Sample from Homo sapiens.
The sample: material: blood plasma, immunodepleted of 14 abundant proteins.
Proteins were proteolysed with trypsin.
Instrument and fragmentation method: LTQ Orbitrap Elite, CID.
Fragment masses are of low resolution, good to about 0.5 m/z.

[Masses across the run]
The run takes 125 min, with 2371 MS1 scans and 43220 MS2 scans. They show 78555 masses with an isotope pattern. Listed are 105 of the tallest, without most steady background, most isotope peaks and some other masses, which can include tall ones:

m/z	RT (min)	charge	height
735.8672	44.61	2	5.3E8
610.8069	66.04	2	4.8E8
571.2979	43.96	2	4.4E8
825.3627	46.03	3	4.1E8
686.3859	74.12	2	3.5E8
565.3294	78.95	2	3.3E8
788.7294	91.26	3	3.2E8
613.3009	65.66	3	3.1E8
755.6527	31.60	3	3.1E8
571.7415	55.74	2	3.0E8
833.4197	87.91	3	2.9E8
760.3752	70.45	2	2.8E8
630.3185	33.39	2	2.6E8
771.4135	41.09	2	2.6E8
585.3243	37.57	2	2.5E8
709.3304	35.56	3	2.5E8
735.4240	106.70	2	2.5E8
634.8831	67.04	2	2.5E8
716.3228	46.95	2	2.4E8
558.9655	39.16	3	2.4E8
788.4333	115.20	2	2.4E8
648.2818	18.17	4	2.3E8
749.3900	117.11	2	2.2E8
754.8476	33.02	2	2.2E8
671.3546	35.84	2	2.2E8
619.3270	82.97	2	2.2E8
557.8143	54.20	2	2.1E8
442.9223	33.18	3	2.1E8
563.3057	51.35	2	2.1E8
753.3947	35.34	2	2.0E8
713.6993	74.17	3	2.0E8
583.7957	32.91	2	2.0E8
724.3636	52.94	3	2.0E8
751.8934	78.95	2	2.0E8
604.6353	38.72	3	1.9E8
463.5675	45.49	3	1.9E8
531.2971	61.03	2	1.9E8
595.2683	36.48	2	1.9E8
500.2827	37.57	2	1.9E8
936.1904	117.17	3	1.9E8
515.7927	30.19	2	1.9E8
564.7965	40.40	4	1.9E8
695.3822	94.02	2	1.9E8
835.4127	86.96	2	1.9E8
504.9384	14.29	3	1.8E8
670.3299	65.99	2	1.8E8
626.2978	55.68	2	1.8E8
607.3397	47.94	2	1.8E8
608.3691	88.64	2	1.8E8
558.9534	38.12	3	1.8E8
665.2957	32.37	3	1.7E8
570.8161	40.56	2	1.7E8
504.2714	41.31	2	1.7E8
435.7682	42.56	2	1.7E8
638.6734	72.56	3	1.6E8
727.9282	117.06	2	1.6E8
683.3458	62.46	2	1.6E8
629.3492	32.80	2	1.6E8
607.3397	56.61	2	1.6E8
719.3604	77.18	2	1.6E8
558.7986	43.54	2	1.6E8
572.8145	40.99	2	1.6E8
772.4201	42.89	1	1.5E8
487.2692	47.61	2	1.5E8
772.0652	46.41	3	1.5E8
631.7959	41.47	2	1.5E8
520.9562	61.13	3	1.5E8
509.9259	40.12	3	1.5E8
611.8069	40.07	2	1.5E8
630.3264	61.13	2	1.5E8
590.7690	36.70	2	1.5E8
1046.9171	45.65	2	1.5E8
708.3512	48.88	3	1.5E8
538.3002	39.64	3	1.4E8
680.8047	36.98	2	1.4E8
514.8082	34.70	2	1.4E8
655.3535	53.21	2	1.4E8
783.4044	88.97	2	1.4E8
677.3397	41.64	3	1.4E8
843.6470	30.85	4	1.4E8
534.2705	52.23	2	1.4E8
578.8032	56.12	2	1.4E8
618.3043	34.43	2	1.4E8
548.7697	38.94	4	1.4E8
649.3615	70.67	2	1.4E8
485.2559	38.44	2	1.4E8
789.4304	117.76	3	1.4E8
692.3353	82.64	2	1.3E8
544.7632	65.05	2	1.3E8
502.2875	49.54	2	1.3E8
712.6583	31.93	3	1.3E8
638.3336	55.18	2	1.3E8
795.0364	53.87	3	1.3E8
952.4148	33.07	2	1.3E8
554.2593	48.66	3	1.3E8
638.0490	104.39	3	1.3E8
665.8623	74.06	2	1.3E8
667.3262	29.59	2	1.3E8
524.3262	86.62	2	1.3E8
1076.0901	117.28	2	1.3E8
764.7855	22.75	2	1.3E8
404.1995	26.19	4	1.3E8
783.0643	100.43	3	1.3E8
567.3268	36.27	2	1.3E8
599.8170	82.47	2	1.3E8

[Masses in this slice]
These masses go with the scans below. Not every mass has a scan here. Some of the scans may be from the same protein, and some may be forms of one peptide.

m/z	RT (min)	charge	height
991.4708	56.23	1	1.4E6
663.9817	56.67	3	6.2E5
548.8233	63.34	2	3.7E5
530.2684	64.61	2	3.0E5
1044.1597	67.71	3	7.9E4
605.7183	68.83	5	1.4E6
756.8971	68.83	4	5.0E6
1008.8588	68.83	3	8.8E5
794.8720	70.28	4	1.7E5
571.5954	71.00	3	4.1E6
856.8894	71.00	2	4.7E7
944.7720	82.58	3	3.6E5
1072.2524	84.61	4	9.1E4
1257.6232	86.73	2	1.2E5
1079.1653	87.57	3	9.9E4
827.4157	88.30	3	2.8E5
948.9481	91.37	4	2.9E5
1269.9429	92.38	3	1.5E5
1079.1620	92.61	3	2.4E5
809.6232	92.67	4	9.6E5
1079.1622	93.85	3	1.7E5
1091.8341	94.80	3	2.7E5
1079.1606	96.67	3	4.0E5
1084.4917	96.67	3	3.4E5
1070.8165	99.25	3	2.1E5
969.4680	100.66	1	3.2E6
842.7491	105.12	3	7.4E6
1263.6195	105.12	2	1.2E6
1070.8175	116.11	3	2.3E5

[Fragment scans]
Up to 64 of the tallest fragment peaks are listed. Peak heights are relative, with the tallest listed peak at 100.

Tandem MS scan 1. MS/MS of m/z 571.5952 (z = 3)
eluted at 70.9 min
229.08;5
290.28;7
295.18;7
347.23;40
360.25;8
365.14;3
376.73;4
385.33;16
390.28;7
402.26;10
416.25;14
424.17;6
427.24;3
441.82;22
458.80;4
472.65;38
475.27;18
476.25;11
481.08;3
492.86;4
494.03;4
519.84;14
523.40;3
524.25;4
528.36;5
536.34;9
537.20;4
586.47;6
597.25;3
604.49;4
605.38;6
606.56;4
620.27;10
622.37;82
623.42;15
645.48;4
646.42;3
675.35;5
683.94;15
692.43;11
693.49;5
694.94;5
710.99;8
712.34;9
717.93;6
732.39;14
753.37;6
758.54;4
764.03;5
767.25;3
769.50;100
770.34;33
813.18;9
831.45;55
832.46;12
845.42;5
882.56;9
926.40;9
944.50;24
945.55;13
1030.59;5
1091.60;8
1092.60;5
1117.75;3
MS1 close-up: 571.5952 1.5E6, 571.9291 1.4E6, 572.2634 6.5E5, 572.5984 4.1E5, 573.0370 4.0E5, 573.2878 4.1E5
Labelled peaks: 290.28 [y2 +DR]; 622.37 [y5 +FQG]; 769.50 [y6 +F]; 385.33 [y6^2]; 882.56 [y7 +L]; 441.82 [y7^2]; 519.84 [y9^2 +GV]; 764.03 [y13^2]; 675.35 [b6]; 732.39 [b7 +G]; 831.45 [b8 +V]; 416.25 [b8^2]; 944.50 [b9 +L]; 472.65 [b9^2]; 1091.60 [b10 +F]; 712.34 [b13^2 +FQG]; 605.38 [y5-NH3]; 528.36 [b5-H2O]; 347.23 [y3 or b3]; 475.27 [b4 or y4]; 620.27 [y11^2 or b11^2]; 683.94 [y12^2 or b12^2]; 623.42 [y5 iso1]; 770.34 [y6 iso1]; 832.46 [b8 iso1]; 945.55 [b9 iso1]; 1092.60 [b10 iso1]
Potential peptides: {"GEC[+57.0215]QAEGVLFFQGDR": "99%"}

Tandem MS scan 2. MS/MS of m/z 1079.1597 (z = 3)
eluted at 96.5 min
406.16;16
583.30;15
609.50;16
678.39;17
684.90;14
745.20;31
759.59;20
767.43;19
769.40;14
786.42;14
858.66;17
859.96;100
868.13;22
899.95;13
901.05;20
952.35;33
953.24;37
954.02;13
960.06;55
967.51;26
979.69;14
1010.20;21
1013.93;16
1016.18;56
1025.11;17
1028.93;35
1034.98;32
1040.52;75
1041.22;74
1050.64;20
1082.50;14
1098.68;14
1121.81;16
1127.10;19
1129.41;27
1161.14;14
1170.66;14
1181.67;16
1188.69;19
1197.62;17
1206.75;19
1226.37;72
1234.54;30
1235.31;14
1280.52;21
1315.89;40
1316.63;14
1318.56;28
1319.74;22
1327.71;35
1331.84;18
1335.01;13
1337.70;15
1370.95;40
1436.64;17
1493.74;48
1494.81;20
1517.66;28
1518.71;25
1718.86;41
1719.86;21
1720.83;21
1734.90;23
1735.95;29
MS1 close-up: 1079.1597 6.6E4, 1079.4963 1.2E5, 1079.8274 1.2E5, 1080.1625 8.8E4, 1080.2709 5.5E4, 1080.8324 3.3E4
Labelled peaks: 678.39 [y5]; 967.51 [y8 +AAF]; 1082.50 [y9 +D]; 1181.67 [y10 +V]; 1436.64 [y13 +PSA]; 1493.74 [y14 +G]; 1718.86 [y16 +PQ]; 859.96 [y16^2]; 1025.11 [y18^2 +QW[+15.9949]]; 1129.41 [y20^2 +AH]; 1234.54 [y22^2 +PI]; 1370.95 [y24^2 +SW]; 960.06 [y25^3 +H]; 1041.22 [y27^3 +GW]; 583.30 [b5]; 769.40 [b6 +W]; 1050.64 [b9 +PIA]; 1517.66 [b12 +HQW[+15.9949]]; 759.59 [b12^2]; 1170.66 [b21^2]; 1494.81 [y14 iso1]; 1518.71 [b12 iso1]; 1719.86 [y16 iso1]
Potential peptides: {"DGWHSWPIAHQW[+15.9949]PQGPSAVDAAFSWEEK": "55%", "DGWHSW[+15.9949]PIAHQWPQGPSAVDAAFSWEEK": "10%", "DGWHSWPIAH[+15.9949]QWPQGPSAVDAAFSWEEK": "10%"}

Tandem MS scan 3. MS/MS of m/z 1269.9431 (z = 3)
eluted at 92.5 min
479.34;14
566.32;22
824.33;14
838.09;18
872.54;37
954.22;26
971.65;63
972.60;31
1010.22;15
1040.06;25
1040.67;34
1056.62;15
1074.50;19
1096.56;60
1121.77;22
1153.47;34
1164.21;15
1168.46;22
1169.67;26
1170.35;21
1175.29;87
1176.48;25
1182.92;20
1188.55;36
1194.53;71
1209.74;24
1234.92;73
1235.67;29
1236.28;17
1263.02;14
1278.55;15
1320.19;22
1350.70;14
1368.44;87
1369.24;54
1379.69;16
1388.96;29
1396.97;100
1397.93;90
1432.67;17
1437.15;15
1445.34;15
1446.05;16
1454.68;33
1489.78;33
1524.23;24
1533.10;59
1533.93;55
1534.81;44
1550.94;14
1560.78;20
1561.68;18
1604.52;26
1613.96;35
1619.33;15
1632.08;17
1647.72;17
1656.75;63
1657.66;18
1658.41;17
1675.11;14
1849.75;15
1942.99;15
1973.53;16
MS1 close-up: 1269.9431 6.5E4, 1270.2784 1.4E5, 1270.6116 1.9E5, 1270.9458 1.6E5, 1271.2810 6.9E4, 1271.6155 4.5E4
Labelled peaks: 872.54 [y8]; 1074.50 [y10 +SD]; 1560.78 [y13 +YC[+57.0215]Y]; 971.65 [y17^2]; 1040.06 [y18^2 +H]; 1096.56 [y19^2 +I]; 1234.92 [y21^2 +YL]; 1368.44 [y24^2 +PGL]; 1396.97 [y25^2 +G]; 1533.10 [y28^2 +SAN]; 1656.75 [y30^2 +SC[+57.0215]]; 1175.29 [y32^3 +PN]; 1170.35 [b12]; 1056.62 [y10-H2O]; 1379.69 [y12-H2O]; 479.34 [b5-H2O]; 566.32 [b6-H2O]; 1153.47 [y20^2 or b12-NH3]; 1561.68 [y13 iso1]
Potential peptides: {"[+27.9949]-SLGPNSC[+57.0215]SANGPGLYLIHGPNLYC[+57.0215]YSDVEKLNAAK": "25%", "S[+27.9949]LGPNSC[+57.0215]SANGPGLYLIHGPNLYC[+57.0215]YSDVEKLNAAK": "5%"}

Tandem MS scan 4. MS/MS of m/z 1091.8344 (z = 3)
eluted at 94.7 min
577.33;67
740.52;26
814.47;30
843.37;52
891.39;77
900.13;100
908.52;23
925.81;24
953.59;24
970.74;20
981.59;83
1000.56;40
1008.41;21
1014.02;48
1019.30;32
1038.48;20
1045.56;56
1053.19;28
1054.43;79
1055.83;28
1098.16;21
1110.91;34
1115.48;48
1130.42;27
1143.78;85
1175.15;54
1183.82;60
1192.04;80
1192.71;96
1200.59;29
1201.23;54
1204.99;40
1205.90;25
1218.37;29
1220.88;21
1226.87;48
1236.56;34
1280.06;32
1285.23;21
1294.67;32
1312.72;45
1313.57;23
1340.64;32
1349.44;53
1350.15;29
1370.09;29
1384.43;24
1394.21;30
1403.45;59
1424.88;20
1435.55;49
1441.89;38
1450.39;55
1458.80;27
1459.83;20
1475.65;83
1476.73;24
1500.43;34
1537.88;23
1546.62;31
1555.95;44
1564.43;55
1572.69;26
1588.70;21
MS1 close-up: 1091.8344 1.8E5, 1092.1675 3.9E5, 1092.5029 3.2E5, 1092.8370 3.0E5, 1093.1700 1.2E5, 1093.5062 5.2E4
Labelled peaks: 577.33 [y5]; 740.52 [y6 +Y]; 891.39 [y7 +C[+47.9847]]; 1054.43 [y8 +Y]; 1435.55 [y12]; 1572.69 [y13 +H]; 843.37 [y14^2 +I]; 900.13 [y15^2 +L]; 981.59 [y16^2 +Y]; 1038.48 [y17^2 +L]; 1115.48 [y19^2 +PG]; 1143.78 [y20^2 +G]; 1200.59 [y21^2 +N]; 1236.56 [y22^2 +A]; 1280.06 [y23^2 +S]; 1403.45 [y25^2 +SC[+57.0215]]; 1045.56 [b11]; 1312.72 [b14 +PGL]; 1475.65 [b15 +Y]; 1588.70 [b16 +L]; 1110.91 [b22^2]; 1192.04 [b23^2 +Y]; 1349.44 [b25^2 +C[+47.9847]Y]; 1450.39 [b27^2 +SD]; 1564.43 [b29^2 +VE]; 1394.21 [y25-H2O^2]; 1294.67 [b14-H2O]; 1313.57 [b14 iso1]; 1476.73 [b15 iso1]
Potential peptides: {"SLGPNSC[+57.0215]SANGPGLYLIHGPNLYC[+47.9847]YSDVEK": "90%"}

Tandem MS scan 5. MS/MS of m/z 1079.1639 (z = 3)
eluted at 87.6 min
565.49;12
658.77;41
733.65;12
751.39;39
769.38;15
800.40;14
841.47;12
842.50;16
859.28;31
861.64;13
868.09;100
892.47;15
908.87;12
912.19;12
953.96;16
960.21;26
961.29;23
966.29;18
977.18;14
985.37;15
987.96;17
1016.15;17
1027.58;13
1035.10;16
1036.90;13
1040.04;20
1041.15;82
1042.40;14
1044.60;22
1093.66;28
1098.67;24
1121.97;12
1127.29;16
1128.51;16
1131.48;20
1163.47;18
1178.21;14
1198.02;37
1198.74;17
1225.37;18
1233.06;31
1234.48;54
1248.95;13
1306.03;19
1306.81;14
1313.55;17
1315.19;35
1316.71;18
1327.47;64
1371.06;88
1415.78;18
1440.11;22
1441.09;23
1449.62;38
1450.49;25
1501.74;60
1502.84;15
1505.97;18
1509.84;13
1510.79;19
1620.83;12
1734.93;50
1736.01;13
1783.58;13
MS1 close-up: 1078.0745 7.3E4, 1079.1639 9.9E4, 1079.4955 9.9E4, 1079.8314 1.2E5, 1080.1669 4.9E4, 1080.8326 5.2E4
Labelled peaks: 841.47 [y6]; 1098.67 [y9 +DAA]; 1509.84 [y14]; 1734.93 [y16 +PQ]; 868.09 [y16^2]; 1093.66 [y19^2 +HQW]; 1234.48 [y22^2 +PIA]; 1327.47 [y23^2 +W]; 1371.06 [y24^2 +S]; 960.21 [y25^3 +H]; 1041.15 [y27^3 +GW]; 769.38 [b6]; 658.77 [b11^2]; 1501.74 [b12 +W]; 892.47 [b15^2 +PQG]; 1127.29 [b20^2]; 1198.02 [b22^2 +AA]; 1315.19 [b24^2 +FS]; 1225.37 [y22-H2O^2]; 751.39 [b12^2 or b6-H2O]; 1502.84 [b12 iso1]; 1736.01 [y16 iso1]
Potential peptides: {"DGWHSWPIAHQWPQGPSAVDAAFSW[+15.9949]EEK": "70%"}

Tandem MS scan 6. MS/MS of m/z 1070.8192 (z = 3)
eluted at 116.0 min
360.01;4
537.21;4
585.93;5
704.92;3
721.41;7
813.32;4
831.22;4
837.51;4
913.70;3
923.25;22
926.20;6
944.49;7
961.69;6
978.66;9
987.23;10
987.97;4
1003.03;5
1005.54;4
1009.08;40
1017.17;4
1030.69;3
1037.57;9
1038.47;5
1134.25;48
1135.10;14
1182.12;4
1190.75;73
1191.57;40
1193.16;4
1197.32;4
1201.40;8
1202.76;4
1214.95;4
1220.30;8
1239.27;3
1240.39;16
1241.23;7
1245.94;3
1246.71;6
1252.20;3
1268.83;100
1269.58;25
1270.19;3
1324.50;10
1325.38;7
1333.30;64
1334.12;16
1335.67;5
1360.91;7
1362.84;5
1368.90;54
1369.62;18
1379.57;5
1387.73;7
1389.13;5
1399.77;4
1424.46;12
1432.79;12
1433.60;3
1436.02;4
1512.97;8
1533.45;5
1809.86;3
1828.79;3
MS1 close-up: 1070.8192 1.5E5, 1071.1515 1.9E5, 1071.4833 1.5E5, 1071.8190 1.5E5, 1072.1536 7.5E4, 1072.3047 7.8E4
Against scan 1, the neutral mass is about 1497.67 Da heavier. Shared peaks include scan 1's b8 and b9. Moved by the same mass, divided by the ion's charge: scan 1's y6^2 to 1134.25 (y18^2 here), y7^2 to 1190.75 (y19^2 here), y9^2 to 1268.83 (y21^2 here), y13^2 to 1512.97 (y25^2 here).
Labelled peaks: 537.21 [y5]; 721.41 [y7 +LA]; 1201.40 [y10 +FW[+31.9898]D]; 1387.73 [y11 +W]; 923.25 [y15^2]; 987.23 [y16^2 +Q]; 1134.25 [y18^2 +FF]; 1190.75 [y19^2 +L]; 1240.39 [y20^2 +V]; 1268.83 [y21^2 +G]; 1333.30 [y22^2 +E]; 1368.90 [y23^2 +A]; 1432.79 [y24^2 +Q]; 1512.97 [y25^2 +C[+57.0215]]; 1009.08 [y25^3]; 831.22 [b8]; 944.49 [b9 +L]; 1005.54 [b17^2]; 1037.57 [y9-NH3]; 1369.62 [y11-H2O]; 813.32 [b8-H2O]; 1324.50 [y22-H2O^2 or y22-NH3^2]; 1038.47 [y9-NH3 iso1]
Potential peptides: {"GEC[+57.0215]QAEGVLFFQGDREWFW[+31.9898]DLATGTMK": "85%"}

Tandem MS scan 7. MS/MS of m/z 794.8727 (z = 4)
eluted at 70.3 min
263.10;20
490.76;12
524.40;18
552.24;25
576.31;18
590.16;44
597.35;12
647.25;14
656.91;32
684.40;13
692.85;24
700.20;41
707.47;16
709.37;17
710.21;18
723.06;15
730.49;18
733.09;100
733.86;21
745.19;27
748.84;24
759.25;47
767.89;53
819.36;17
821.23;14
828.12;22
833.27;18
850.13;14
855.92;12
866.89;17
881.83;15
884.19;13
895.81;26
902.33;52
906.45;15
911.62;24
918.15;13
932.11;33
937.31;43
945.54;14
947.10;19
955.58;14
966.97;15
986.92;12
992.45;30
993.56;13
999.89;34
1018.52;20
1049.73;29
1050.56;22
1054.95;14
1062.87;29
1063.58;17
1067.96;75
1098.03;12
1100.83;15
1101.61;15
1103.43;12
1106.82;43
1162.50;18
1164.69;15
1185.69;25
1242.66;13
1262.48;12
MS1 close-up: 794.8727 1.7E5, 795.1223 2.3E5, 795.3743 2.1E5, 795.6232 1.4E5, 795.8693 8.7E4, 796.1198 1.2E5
Labelled peaks: 524.40 [y3 +YWR]; 819.36 [y6 +GTH]; 906.45 [y7 +S]; 730.49 [y12^2]; 759.25 [y13^2 +G]; 552.24 [y14^3 +H]; 999.89 [y17^2 +S[+27.9949]DN]; 1106.82 [y19^2 +LT]; 1185.69 [y21^2 +SA]; 945.54 [b18^2]; 1062.87 [b20^2 +YA]; 590.16 [y15^3 or b11^2]
Potential peptides: {"C[+57.0215]SPHLVLSALTS[+27.9949]DNHGATYAFSGTHYWR": "35%", "C[+57.0215]SPHLVLS[+27.9949]ALTSDNHGATYAFSGTHYWR": "15%", "[+27.9949]-C[+57.0215]SPHLVLSALTSDNHGATYAFSGTHYWR": "15%", "C[+57.0215]S[+27.9949]PHLVLSALTSDNHGATYAFSGTHYWR": "10%"}

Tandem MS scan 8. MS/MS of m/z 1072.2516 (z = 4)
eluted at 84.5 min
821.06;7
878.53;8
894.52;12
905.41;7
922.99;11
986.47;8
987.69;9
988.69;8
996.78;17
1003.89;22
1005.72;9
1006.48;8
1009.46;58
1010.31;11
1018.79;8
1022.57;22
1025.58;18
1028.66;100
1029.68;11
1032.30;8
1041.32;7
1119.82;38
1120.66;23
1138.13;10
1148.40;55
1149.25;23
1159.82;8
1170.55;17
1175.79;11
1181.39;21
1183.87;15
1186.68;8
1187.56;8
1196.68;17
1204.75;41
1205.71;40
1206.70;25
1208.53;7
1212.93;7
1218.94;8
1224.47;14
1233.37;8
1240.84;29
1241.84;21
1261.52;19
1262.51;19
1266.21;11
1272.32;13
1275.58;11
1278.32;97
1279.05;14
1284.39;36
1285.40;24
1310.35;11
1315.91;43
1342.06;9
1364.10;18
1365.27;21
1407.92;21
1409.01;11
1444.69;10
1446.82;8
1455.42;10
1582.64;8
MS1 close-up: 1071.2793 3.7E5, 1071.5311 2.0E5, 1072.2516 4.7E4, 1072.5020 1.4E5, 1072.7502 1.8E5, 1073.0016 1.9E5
Labelled peaks: 1444.69 [y12]; 1119.82 [y19^2]; 1148.40 [y20^2 +G]; 1240.84 [y22^2 +AN]; 1284.39 [y23^2 +S]; 1364.10 [y24^2 +C[+57.0215]]; 1407.92 [y25^2 +S]; 1009.46 [y27^3 +PN]; 1224.47 [y33^3]; 1261.52 [b12]; 996.78 [b19^2]; 986.47 [b9-H2O or y16^2]; 1204.75 [b11 or y21^2]; 1262.51 [b12 iso1]
Potential peptides: {"VDGALC[+57.0215]MEKSLGPNSC[+57.0215]SANGPGLYLIHGPNLYC[+57.0215]YSDVEK": "90%"}

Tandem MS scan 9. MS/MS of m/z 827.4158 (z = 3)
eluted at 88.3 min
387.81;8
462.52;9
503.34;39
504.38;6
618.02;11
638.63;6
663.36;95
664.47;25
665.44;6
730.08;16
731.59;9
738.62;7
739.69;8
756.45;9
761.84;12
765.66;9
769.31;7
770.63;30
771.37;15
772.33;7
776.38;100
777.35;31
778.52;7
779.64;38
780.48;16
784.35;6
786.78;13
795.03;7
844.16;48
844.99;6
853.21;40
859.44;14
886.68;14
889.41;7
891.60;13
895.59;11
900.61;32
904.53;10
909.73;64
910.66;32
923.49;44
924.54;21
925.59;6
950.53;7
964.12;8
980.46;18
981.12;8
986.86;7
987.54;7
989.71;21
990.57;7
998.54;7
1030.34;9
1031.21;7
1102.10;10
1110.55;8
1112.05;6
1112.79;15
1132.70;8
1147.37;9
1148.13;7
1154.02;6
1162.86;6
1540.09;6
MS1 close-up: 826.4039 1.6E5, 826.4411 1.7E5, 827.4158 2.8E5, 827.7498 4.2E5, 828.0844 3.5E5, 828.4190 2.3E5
Labelled peaks: 503.34 [y5]; 663.36 [y6 +C[+57.0215]]; 776.38 [y7 +I]; 923.49 [y8 +F]; 462.52 [y8^2]; 904.53 [b9]; 1132.70 [b11 +LD]; 779.64 [b16^2]; 853.21 [b17^2 +F]; 909.73 [b18^2 +I]; 989.71 [b19^2 +C[+57.0215]]; 770.63 [b16-H2O^2]; 844.16 [b17-H2O^2]; 900.61 [b18-H2O^2]; 980.46 [b19-H2O^2]; 504.38 [y5 iso1]; 664.47 [y6 iso1]; 777.35 [y7 iso1]; 924.54 [y8 iso1]
Potential peptides: {"EVGTPHGIILDSVD[-18.0106]AAFIC[+57.0215]PGSSR": "25%", "EVGTPHGIILDS[-18.0106]VDAAFIC[+57.0215]PGSSR": "5%", "EVGTPHGIILD[-18.0106]SVDAAFIC[+57.0215]PGSSR": "5%"}

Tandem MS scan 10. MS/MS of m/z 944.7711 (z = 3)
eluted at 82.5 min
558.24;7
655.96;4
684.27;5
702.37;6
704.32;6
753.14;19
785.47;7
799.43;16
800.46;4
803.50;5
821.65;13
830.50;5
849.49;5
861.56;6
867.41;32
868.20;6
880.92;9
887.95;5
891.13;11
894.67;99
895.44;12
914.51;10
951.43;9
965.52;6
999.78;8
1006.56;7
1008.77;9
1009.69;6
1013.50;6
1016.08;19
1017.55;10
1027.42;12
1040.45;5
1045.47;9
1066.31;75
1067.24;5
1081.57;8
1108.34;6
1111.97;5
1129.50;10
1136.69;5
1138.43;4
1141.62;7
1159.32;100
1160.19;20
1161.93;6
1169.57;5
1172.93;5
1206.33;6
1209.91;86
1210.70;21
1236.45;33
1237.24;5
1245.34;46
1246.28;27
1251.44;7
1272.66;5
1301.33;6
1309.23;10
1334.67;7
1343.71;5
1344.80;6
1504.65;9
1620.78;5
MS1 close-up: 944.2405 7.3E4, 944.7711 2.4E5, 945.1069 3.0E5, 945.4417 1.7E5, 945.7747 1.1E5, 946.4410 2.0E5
Labelled peaks: 558.24 [y4]; 799.43 [y7 +GAL]; 1013.50 [y9 +VD]; 1141.62 [y10 +K]; 1504.65 [y13 +PHE]; 753.14 [y13^2]; 894.67 [y15^2 +PW]; 1066.31 [y18^2 +TEL]; 1159.32 [y19^2 +W]; 1209.91 [y20^2 +T]; 1245.34 [y21^2 +A]; 1309.23 [y22^2 +Q]; 1344.80 [y23^2 +A]; 702.37 [b7]; 803.50 [b8 +T]; 1045.47 [b10 +EL]; 1081.57 [b20^2]; 1343.71 [b24^2]; 684.27 [b7-H2O]; 785.47 [b8-H2O]; 1027.42 [b10-H2O]; 655.96 [b12-H2O^2]; 1008.77 [b18-H2O^2]; 1334.67 [b24-H2O^2]; 914.51 [y8 or b9-H2O]; 1017.55 [b18^2 or a10]; 1129.50 [b21-H2O^2 or b21-NH3^2]; 1236.45 [y21-H2O^2 or y21-NH3^2]; 800.46 [y7 iso1]
Potential peptides: {"SGAQATWTELPWPHEKVDGALC[+47.9847]MEK": "85%"}

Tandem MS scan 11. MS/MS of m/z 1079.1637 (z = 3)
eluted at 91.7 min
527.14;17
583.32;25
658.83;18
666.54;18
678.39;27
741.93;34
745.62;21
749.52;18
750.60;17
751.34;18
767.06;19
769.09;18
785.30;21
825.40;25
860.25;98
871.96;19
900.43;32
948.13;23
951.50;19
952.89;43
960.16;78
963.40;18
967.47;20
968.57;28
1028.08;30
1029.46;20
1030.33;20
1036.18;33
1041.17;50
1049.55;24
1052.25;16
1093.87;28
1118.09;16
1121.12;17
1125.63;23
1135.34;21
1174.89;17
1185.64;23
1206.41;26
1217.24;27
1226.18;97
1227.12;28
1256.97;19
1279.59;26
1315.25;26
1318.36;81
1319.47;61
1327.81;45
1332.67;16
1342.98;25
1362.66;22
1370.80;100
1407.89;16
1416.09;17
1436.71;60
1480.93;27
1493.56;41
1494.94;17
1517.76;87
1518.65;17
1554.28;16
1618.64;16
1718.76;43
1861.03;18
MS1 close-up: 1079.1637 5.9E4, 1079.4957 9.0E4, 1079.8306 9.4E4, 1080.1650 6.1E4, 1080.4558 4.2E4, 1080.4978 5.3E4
Labelled peaks: 678.39 [y5]; 825.40 [y6 +F]; 967.47 [y8 +AA]; 1436.71 [y13]; 1718.76 [y16 +PQG]; 860.25 [y16^2]; 952.89 [y17^2 +W]; 1121.12 [y20^2 +AHQ]; 1226.18 [y22^2 +PI]; 1362.66 [y24^2 +SW]; 1041.17 [y27^3 +GW[+15.9949]H]; 785.30 [b6]; 666.54 [b11^2]; 1517.76 [b12 +W]; 871.96 [b14^2 +PQ]; 900.43 [b15^2 +G]; 1028.08 [b18^2 +PSA]; 1135.34 [b20^2 +VD]; 1206.41 [b22^2 +AA]; 1279.59 [b23^2 +F]; 1416.09 [b25^2 +SW]; 1480.93 [b26^2 +E]; 1217.24 [y22-H2O^2]; 1185.64 [b10-H2O]; 1518.65 [b12 iso1]
Potential peptides: {"DGW[+15.9949]HSWPIAHQWPQGPSAVDAAFSWEEK": "30%", "DGWHSW[+15.9949]PIAHQWPQGPSAVDAAFSWEEK": "30%", "DGWH[+15.9949]SWPIAHQWPQGPSAVDAAFSWEEK": "5%"}

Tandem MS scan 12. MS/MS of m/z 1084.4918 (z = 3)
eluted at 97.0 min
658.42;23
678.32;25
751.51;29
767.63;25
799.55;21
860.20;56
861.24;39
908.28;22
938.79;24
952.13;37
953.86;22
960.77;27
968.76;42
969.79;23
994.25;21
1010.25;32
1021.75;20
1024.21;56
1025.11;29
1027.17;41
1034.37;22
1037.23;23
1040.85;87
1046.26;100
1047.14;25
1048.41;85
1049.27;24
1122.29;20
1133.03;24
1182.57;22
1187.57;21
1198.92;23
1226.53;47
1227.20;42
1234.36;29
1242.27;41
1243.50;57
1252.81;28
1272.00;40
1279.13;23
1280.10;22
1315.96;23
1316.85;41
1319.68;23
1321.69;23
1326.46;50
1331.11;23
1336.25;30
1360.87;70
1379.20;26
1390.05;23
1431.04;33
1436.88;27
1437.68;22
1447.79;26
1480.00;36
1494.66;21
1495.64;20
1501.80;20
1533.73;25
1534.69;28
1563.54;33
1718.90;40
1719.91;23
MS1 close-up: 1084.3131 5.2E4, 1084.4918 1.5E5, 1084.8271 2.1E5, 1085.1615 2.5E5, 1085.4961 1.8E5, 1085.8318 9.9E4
Labelled peaks: 678.32 [y5]; 1252.81 [y11]; 1436.88 [y13 +PS]; 1718.90 [y16 +PQG]; 860.20 [y16^2]; 968.76 [y17^2 +W[+31.9898]]; 1242.27 [y22^2]; 1046.26 [y27^3]; 1187.57 [b10]; 658.42 [b11^2 +Q]; 1533.73 [b12 +W[+31.9898]]; 767.63 [b12^2]; 908.28 [b15^2 +PQG]; 1331.11 [b24^2]; 1321.69 [y12-H2O]; 1027.17 [y26^3 or b18-H2O^2]; 1534.69 [b12 iso1]; 1719.91 [y16 iso1]
Potential peptides: {"DGWHSWPIAHQW[+31.9898]PQGPSAVDAAFSWEEK": "35%"}

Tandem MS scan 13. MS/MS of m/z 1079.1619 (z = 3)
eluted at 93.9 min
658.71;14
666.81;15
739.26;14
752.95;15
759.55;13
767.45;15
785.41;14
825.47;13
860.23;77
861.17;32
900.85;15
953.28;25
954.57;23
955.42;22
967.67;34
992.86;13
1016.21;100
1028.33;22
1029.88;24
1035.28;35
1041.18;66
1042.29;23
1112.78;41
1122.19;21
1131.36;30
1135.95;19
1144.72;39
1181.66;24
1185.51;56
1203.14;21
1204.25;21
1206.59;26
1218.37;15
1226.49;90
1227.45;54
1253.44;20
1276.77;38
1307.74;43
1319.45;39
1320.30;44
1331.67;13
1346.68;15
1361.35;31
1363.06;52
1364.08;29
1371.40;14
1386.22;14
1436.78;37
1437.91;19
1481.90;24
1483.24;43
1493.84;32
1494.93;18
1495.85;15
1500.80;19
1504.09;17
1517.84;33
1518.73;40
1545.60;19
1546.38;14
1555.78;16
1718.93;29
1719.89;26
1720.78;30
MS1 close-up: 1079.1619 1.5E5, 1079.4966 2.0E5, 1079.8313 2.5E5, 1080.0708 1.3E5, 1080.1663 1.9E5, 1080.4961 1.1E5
Labelled peaks: 825.47 [y6]; 967.67 [y8 +AA]; 1181.66 [y10 +VD]; 1436.78 [y13 +PSA]; 1493.84 [y14 +G]; 1718.93 [y16 +PQ]; 860.23 [y16^2]; 953.28 [y17^2 +W]; 1226.49 [y22^2]; 1319.45 [y23^2 +W]; 1363.06 [y24^2 +S]; 1041.18 [y27^3 +GW[+15.9949]H]; 785.41 [b6]; 1331.67 [b11]; 1517.84 [b12 +W]; 759.55 [b12^2]; 900.85 [b15^2 +PQG]; 992.86 [b17^2 +PS]; 1028.33 [b18^2 +A]; 1545.60 [b27^2]; 767.45 [b6-H2O]; 1500.80 [b12-NH3]; 1437.91 [y13 iso1]; 1494.93 [y14 iso1]; 1719.89 [y16 iso1]
Potential peptides: {"DGW[+15.9949]HSWPIAHQWPQGPSAVDAAFSWEEK": "30%", "DGWH[+15.9949]SWPIAHQWPQGPSAVDAAFSWEEK": "5%"}

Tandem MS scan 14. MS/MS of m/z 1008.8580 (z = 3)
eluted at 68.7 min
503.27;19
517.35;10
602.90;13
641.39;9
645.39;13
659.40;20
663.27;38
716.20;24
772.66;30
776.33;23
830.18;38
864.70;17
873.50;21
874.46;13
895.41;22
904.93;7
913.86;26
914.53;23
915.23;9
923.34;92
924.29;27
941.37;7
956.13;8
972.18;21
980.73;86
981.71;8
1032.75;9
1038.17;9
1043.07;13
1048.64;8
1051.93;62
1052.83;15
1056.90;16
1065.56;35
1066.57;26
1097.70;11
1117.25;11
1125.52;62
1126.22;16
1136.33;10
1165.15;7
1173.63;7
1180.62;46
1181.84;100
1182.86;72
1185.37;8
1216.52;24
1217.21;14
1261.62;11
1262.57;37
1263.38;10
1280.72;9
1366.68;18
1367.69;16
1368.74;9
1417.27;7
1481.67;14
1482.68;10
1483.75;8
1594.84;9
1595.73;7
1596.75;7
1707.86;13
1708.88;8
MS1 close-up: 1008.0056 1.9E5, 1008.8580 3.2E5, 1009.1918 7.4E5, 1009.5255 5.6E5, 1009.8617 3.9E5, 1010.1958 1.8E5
Labelled peaks: 503.27 [y5]; 663.27 [y6 +C[+57.0215]]; 776.33 [y7 +I]; 1065.56 [y10 +AAF]; 1180.62 [y11 +D]; 1366.68 [y13 +SV]; 1481.67 [y14 +D]; 1594.84 [y15 +L]; 1707.86 [y16 +I]; 1056.90 [y20^2]; 1185.37 [y23^2 +VGT]; 602.90 [b11^2]; 659.40 [b12^2 +I]; 716.20 [b13^2 +I]; 772.66 [b14^2 +L]; 830.18 [b15^2 +D]; 873.50 [b16^2 +S]; 980.73 [b18^2 +VD]; 1051.93 [b20^2 +AA]; 1125.52 [b21^2 +F]; 1181.84 [b22^2 +I]; 645.39 [y6-H2O]; 1262.57 [y12-NH3]; 864.70 [b16-H2O^2]; 923.34 [y8 or b17^2]; 1261.62 [y12-H2O or b23^2]; 1066.57 [y10 iso1]; 1263.38 [y12-NH3 iso1]; 1367.69 [y13 iso1]; 1482.68 [y14 iso1]; 1595.73 [y15 iso1]; 1708.88 [y16 iso1]
Potential peptides: {"RLEKEVGTPHGIILDSVDAAFIC[+57.0215]PGSSR": "99%"}

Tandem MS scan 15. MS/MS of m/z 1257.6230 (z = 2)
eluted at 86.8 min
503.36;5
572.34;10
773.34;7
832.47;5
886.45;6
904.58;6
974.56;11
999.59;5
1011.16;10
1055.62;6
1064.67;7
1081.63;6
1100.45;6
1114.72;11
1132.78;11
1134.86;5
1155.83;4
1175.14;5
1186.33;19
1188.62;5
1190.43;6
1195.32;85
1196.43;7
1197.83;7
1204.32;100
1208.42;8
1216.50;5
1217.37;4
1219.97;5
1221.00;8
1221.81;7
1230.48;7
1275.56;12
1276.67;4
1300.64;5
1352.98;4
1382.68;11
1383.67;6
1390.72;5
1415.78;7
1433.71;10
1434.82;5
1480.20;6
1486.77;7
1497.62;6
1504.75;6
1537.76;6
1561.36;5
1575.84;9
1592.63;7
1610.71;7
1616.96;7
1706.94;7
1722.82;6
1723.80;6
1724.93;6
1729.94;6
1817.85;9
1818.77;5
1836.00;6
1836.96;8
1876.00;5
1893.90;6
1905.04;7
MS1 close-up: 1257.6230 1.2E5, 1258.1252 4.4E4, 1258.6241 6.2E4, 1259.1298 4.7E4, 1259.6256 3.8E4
Labelled peaks: 1081.63 [y10]; 1382.68 [y13 +SVD]; 1497.62 [y14 +D]; 1610.71 [y15 +L]; 1836.96 [y17 +II]; 1893.90 [y18 +G]; 904.58 [b9]; 1132.78 [b11 +LD]; 1433.71 [b14 +SVD]; 1504.75 [b15 +A]; 1575.84 [b16 +A]; 1722.82 [b17 +F]; 1836.00 [b18 +I]; 1876.00 [y18-H2O]; 773.34 [b8-H2O]; 886.45 [b9-H2O]; 999.59 [b10-H2O]; 1114.72 [b11-H2O]; 1300.64 [b13-H2O]; 1415.78 [b14-H2O]; 1486.77 [b15-H2O]; 1817.85 [b18-H2O]; 1383.67 [y13 iso1]; 1434.82 [b14 iso1]; 1818.77 [b18-H2O iso1]
Potential peptides: {"EVGTPHGIILDSVDAAFIC[+57.0215]P[+15.9949]GSSR": "70%"}

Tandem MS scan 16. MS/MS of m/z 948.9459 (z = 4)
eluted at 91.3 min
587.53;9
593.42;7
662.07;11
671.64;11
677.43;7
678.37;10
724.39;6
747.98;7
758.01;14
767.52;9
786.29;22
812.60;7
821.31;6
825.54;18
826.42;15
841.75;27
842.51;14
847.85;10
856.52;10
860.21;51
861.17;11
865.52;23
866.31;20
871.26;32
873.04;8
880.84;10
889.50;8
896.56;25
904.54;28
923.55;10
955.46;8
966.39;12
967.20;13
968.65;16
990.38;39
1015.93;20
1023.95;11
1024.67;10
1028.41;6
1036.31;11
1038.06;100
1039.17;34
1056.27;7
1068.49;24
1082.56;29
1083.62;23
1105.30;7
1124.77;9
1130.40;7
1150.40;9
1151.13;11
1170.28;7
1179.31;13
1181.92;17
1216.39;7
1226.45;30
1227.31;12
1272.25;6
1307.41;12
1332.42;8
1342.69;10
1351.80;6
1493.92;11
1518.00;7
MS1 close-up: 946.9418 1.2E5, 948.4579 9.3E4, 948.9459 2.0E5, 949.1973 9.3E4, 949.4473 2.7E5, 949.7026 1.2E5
Labelled peaks: 678.37 [y5]; 825.54 [y6 +F]; 896.56 [y7 +A]; 1082.56 [y9 +DA]; 1493.92 [y14]; 860.21 [y16^2 +PQ]; 1226.45 [y22^2]; 1342.69 [b11]; 812.60 [b14^2 +PIA]; 1038.06 [b17^2 +HQW]; 1179.31 [b20^2 +PQG]; 990.38 [b27^3]; 1170.28 [b20-H2O^2]; 904.54 [a8 or b24^3]; 1083.62 [y9 iso1]
Potential peptides: {"LDTSR[+0.9840]DGWHSWPIAHQWPQGPSAVDAAFSWEEK": "45%", "LDTSRDGWHSWPIAHQ[+0.9840]WPQGPSAVDAAFSWEEK": "15%", "LDTSRDGWHSWPIAHQWPQGPSAVDAAFSWEEK with an M+1 precursor": "5%"}

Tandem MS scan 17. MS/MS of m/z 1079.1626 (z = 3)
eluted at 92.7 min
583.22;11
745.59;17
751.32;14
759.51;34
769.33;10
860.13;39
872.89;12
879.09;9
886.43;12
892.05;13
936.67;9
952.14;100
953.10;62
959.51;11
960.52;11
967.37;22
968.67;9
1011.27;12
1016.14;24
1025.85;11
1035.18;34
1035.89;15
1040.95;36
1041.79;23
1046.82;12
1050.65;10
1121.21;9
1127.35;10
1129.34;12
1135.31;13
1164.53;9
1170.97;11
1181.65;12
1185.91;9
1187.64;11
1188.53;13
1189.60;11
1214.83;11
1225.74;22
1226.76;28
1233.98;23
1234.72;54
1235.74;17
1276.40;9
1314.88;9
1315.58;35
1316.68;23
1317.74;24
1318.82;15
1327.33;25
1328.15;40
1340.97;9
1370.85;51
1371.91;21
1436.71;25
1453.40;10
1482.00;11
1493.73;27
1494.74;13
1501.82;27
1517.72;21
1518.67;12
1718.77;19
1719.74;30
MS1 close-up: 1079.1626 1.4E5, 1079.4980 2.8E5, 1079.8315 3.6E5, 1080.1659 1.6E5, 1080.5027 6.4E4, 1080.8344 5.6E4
Labelled peaks: 967.37 [y8]; 1181.65 [y10 +VD]; 1436.71 [y13 +PSA]; 1493.73 [y14 +G]; 1718.77 [y16 +PQ]; 860.13 [y16^2]; 1129.34 [y20^2]; 1185.91 [y21^2 +I]; 1233.98 [y22^2 +P]; 1327.33 [y23^2 +W]; 1370.85 [y24^2 +S]; 1040.95 [y27^3 +GWH]; 583.22 [b5]; 769.33 [b6 +W]; 1050.65 [b9 +PIA]; 1187.64 [b10 +H]; 1315.58 [b11 +Q]; 1517.72 [b12 +W[+15.9949]]; 759.51 [b12^2]; 1135.31 [b20^2]; 1164.53 [y10-NH3]; 952.14 [y17-H2O^2]; 751.32 [b6-H2O]; 1316.68 [b11 iso1]; 1494.74 [y14 iso1]; 1518.67 [b12 iso1]
Potential peptides: {"DGWHSWPIAHQW[+15.9949]PQGPSAVDAAFSWEEK": "85%"}

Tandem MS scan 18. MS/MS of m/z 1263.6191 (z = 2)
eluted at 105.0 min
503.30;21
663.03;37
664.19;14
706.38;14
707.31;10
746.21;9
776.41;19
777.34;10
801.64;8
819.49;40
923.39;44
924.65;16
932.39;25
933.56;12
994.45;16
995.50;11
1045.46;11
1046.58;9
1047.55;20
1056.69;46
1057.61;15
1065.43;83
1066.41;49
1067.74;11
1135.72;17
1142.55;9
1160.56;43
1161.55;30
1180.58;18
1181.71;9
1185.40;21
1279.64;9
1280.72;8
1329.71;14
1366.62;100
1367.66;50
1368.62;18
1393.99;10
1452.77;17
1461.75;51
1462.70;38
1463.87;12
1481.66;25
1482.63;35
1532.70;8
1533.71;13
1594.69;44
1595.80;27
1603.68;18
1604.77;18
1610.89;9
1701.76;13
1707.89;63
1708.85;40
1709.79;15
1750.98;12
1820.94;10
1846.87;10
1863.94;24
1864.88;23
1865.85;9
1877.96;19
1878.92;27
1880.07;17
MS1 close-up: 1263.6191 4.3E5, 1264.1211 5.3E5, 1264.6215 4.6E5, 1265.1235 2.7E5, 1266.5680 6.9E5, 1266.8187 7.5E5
Relative to scan 14, the neutral mass is about 498.33 Da lighter. Shared peaks include that scan's y7, y10, y11, y13, y14, y15, y16 and y20^2.
Labelled peaks: 503.30 [y5]; 776.41 [y7 +IC[+57.0215]]; 923.39 [y8 +F]; 994.45 [y9 +A]; 1065.43 [y10 +A]; 1180.58 [y11 +D]; 1279.64 [y12 +V]; 1366.62 [y13 +S]; 1481.66 [y14 +D]; 1594.69 [y15 +L]; 1707.89 [y16 +I]; 1820.94 [y17 +I]; 1877.96 [y18 +G]; 1056.69 [y20^2 +PH]; 1135.72 [y22^2 +GT]; 706.38 [b7]; 819.49 [b8 +I]; 932.39 [b9 +I]; 1045.46 [b10 +L]; 1160.56 [b11 +D]; 1461.75 [b14 +SVD]; 1532.70 [b15 +A]; 1603.68 [b16 +A]; 1750.98 [b17 +F]; 1863.94 [b18 +I]; 1142.55 [b11-H2O]; 1047.55 [y10-H2O or y20-H2O^2]; 777.34 [y7 iso1]; 933.56 [b9 iso1]; 995.50 [y9 iso1]; 1046.58 [b10 iso1]; 1066.41 [y10 iso1]; 1161.55 [b11 iso1]; 1181.71 [y11 iso1]; 1280.72 [y12 iso1]; 1367.66 [y13 iso1]; 1462.70 [b14 iso1]; 1595.80 [y15 iso1]; 1604.77 [b16 iso1]; 1708.85 [y16 iso1]; 1864.88 [b18 iso1]
Potential peptides: {"[+27.9949]-EVGTPHGIILDSVDAAFIC[+57.0215]PGSSR": "85%"}

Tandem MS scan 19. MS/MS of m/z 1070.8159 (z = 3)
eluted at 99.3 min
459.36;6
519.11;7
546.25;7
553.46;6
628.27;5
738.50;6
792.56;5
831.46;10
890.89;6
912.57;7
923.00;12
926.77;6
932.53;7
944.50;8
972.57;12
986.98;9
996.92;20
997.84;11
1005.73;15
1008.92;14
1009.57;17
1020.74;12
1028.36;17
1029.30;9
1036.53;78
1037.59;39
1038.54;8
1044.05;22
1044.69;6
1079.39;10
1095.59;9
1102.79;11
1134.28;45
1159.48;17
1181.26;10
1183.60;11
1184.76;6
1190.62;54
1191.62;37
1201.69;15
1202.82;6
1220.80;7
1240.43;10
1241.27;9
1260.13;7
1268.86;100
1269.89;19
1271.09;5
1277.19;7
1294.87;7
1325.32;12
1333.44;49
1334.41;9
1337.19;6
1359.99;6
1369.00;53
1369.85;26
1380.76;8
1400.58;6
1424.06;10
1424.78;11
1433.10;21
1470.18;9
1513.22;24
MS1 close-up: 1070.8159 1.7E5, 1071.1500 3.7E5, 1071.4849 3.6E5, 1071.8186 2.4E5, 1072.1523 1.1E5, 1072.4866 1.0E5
Same precursor as scan 6, but 17 min earlier. Recurring here: scan 6's y18^2, y19^2, y20^2, y21^2, y22^2, y23^2, y24^2 and y25^3.
Labelled peaks: 1201.69 [y10]; 923.00 [y15^2]; 986.98 [y16^2 +Q]; 1134.28 [y18^2 +FF]; 1190.62 [y19^2 +L]; 1240.43 [y20^2 +V]; 1268.86 [y21^2 +G]; 1333.44 [y22^2 +E]; 1369.00 [y23^2 +A]; 1433.10 [y24^2 +Q]; 1008.92 [y25^3 +C[+57.0215]]; 546.25 [b5]; 831.46 [b8 +EGV]; 944.50 [b9 +L]; 912.57 [b16^2]; 1005.73 [b17^2 +W]; 1079.39 [b18^2 +F]; 1036.53 [y9-H2O]; 1183.60 [y10-H2O]; 996.92 [b17-NH3^2 or b17-H2O^2]; 1037.59 [y9-H2O iso1]; 1184.76 [y10-H2O iso1]; 1202.82 [y10 iso1]
Potential peptides: {"GEC[+57.0215]QAEGVLFFQGDREWFW[+31.9898]DLATGTMK": "65%", "GEC[+57.0215]QAEGVLFFQGDREWFWDLATGTM[+31.9898]K": "20%"}

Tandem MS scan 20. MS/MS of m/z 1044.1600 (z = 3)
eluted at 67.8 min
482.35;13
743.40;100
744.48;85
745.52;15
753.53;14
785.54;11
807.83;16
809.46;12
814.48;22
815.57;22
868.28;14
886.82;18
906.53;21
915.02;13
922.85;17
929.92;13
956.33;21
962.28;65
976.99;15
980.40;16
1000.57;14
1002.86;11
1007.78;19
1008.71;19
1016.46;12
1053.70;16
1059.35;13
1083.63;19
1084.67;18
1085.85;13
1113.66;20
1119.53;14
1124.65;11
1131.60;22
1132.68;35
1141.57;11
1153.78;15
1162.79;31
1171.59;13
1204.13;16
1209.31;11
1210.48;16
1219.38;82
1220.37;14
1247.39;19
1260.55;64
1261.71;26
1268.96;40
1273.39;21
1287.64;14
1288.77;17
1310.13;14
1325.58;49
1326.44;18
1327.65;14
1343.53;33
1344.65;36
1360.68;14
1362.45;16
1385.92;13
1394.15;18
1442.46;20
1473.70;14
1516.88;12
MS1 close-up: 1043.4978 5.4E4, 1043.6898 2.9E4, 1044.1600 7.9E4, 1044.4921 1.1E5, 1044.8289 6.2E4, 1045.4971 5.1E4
Labelled peaks: 906.53 [y7]; 1124.65 [y9 +AF]; 1287.64 [y10 +Y]; 1516.88 [y13 +GAT]; 1083.63 [y19^2]; 1162.79 [y21^2 +SA]; 1219.38 [y22^2 +L]; 1268.96 [y23^2 +V]; 1325.58 [y24^2 +L]; 1394.15 [y25^2 +H]; 1442.46 [y26^2 +P]; 962.28 [y26^3]; 482.35 [b4]; 807.83 [b15^2]; 922.85 [b18^2 +GAT]; 1385.92 [b26^2]
Potential peptides: {"C[+57.0215]SPHLVLSALTSD[-18.0106]NHGATYAFSGTHYWR": "15%", "C[+57.0215]SPHLVLSALT[-18.0106]SDNHGATYAFSGTHYWR": "10%", "C[+57.0215]SPHLVLSALTS[-18.0106]DNHGATYAFSGTHYWR": "5%"}

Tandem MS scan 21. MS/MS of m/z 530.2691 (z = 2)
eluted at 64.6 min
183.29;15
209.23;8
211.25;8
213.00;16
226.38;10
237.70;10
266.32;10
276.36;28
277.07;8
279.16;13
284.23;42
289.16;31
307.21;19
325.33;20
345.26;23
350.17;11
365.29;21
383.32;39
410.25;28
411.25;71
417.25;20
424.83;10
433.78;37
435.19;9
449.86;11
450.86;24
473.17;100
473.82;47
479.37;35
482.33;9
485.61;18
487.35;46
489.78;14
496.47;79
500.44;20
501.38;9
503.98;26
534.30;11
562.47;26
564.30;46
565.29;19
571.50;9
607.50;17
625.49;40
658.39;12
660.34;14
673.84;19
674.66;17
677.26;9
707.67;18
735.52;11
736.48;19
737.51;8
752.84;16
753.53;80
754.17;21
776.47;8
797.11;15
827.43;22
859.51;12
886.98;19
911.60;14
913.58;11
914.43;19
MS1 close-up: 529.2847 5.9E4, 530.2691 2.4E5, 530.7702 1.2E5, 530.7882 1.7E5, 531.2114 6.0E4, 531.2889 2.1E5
Labelled peaks: 284.23 [y2 +HK]; 383.32 [y3 +V]; 496.47 [y4 +I]; 625.49 [y5 +E]; 753.53 [y6 +Q]; 450.86 [y7^2 +F]; 307.21 [b2 +[+27.9949]-MF]; 435.19 [b3 +Q]; 564.30 [b4 +E]; 776.47 [b6 +IV]; 913.58 [b7 +H]; 365.29 [y3-H2O]; 735.52 [y6-H2O]; 736.48 [y6-NH3]; 289.16 [b2-H2O]; 417.25 [b3-H2O]; 660.34 [b5-NH3]; 279.16 [a2]; 565.29 [b4 iso1]; 737.51 [y6-NH3 iso1]
Potential peptides: {"[+27.9949]-MFQEIVHK": "70%"}

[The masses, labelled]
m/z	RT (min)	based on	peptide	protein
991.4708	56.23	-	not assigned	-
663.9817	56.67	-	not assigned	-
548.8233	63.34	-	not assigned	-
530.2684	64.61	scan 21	[+27.9949]-MFQEIVHK (uncertain)	CNDP1, if the peptide is right
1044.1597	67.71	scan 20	C[+57.0215]SPHLVLSALTSD[-18.0106]NHGATYAFSGTHYWR (only a guess)	HPX, if the peptide is right
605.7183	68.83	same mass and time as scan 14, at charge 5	RLEKEVGTPHGIILDSVDAAFIC[+57.0215]PGSSR	HPX
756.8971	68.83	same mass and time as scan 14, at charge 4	RLEKEVGTPHGIILDSVDAAFIC[+57.0215]PGSSR	HPX
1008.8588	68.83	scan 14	RLEKEVGTPHGIILDSVDAAFIC[+57.0215]PGSSR	HPX
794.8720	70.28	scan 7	C[+57.0215]SPHLVLSALTS[+27.9949]DNHGATYAFSGTHYWR (only a guess)	HPX, if the peptide is right
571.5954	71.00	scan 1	GEC[+57.0215]QAEGVLFFQGDR	HPX
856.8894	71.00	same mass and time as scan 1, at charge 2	GEC[+57.0215]QAEGVLFFQGDR	HPX
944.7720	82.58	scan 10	SGAQATWTELPWPHEKVDGALC[+47.9847]MEK	HPX
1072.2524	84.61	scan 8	VDGALC[+57.0215]MEKSLGPNSC[+57.0215]SANGPGLYLIHGPNLYC[+57.0215]YSDVEK	HPX
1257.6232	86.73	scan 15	EVGTPHGIILDSVDAAFIC[+57.0215]P[+15.9949]GSSR (uncertain)	HPX, if the peptide is right
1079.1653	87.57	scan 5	DGWHSWPIAHQWPQGPSAVDAAFSW[+15.9949]EEK (uncertain)	HPX, if the peptide is right
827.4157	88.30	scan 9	EVGTPHGIILDSVD[-18.0106]AAFIC[+57.0215]PGSSR (only a guess)	HPX, if the peptide is right
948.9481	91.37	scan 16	LDTSR[+0.9840]DGWHSWPIAHQWPQGPSAVDAAFSWEEK (only a guess)	HPX, if the peptide is right
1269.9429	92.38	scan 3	[+27.9949]-SLGPNSC[+57.0215]SANGPGLYLIHGPNLYC[+57.0215]YSDVEKLNAAK (only a guess)	HPX, if the peptide is right
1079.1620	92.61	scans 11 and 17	DGWHSWPIAHQW[+15.9949]PQGPSAVDAAFSWEEK	HPX
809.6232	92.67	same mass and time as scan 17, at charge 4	DGWHSWPIAHQW[+15.9949]PQGPSAVDAAFSWEEK	HPX
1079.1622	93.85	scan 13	DGW[+15.9949]HSWPIAHQWPQGPSAVDAAFSWEEK (only a guess)	HPX, if the peptide is right
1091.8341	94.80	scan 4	SLGPNSC[+57.0215]SANGPGLYLIHGPNLYC[+47.9847]YSDVEK	HPX
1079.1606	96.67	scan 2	DGWHSWPIAHQW[+15.9949]PQGPSAVDAAFSWEEK (uncertain)	HPX, if the peptide is right
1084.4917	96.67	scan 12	DGWHSWPIAHQW[+31.9898]PQGPSAVDAAFSWEEK (only a guess)	HPX, if the peptide is right
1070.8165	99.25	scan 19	GEC[+57.0215]QAEGVLFFQGDREWFW[+31.9898]DLATGTMK (site uncertain)	HPX
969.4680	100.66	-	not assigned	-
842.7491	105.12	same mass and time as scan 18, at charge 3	[+27.9949]-EVGTPHGIILDSVDAAFIC[+57.0215]PGSSR	HPX
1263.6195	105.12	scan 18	[+27.9949]-EVGTPHGIILDSVDAAFIC[+57.0215]PGSSR	HPX
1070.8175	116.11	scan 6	GEC[+57.0215]QAEGVLFFQGDREWFW[+31.9898]DLATGTMK	HPX

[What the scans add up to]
- Scans 1, 4, 6, 8, 10, 14, 17, 18 and 19: 8 peptides of Hemopexin (HPX, P02790). These scans cover residues 152-178, 290-317, 344-371 and 387-441 of its 462 residues. Scans 2, 3, 5, 7, 9, 11, 12, 13, 15, 16 and 20 may belong here too.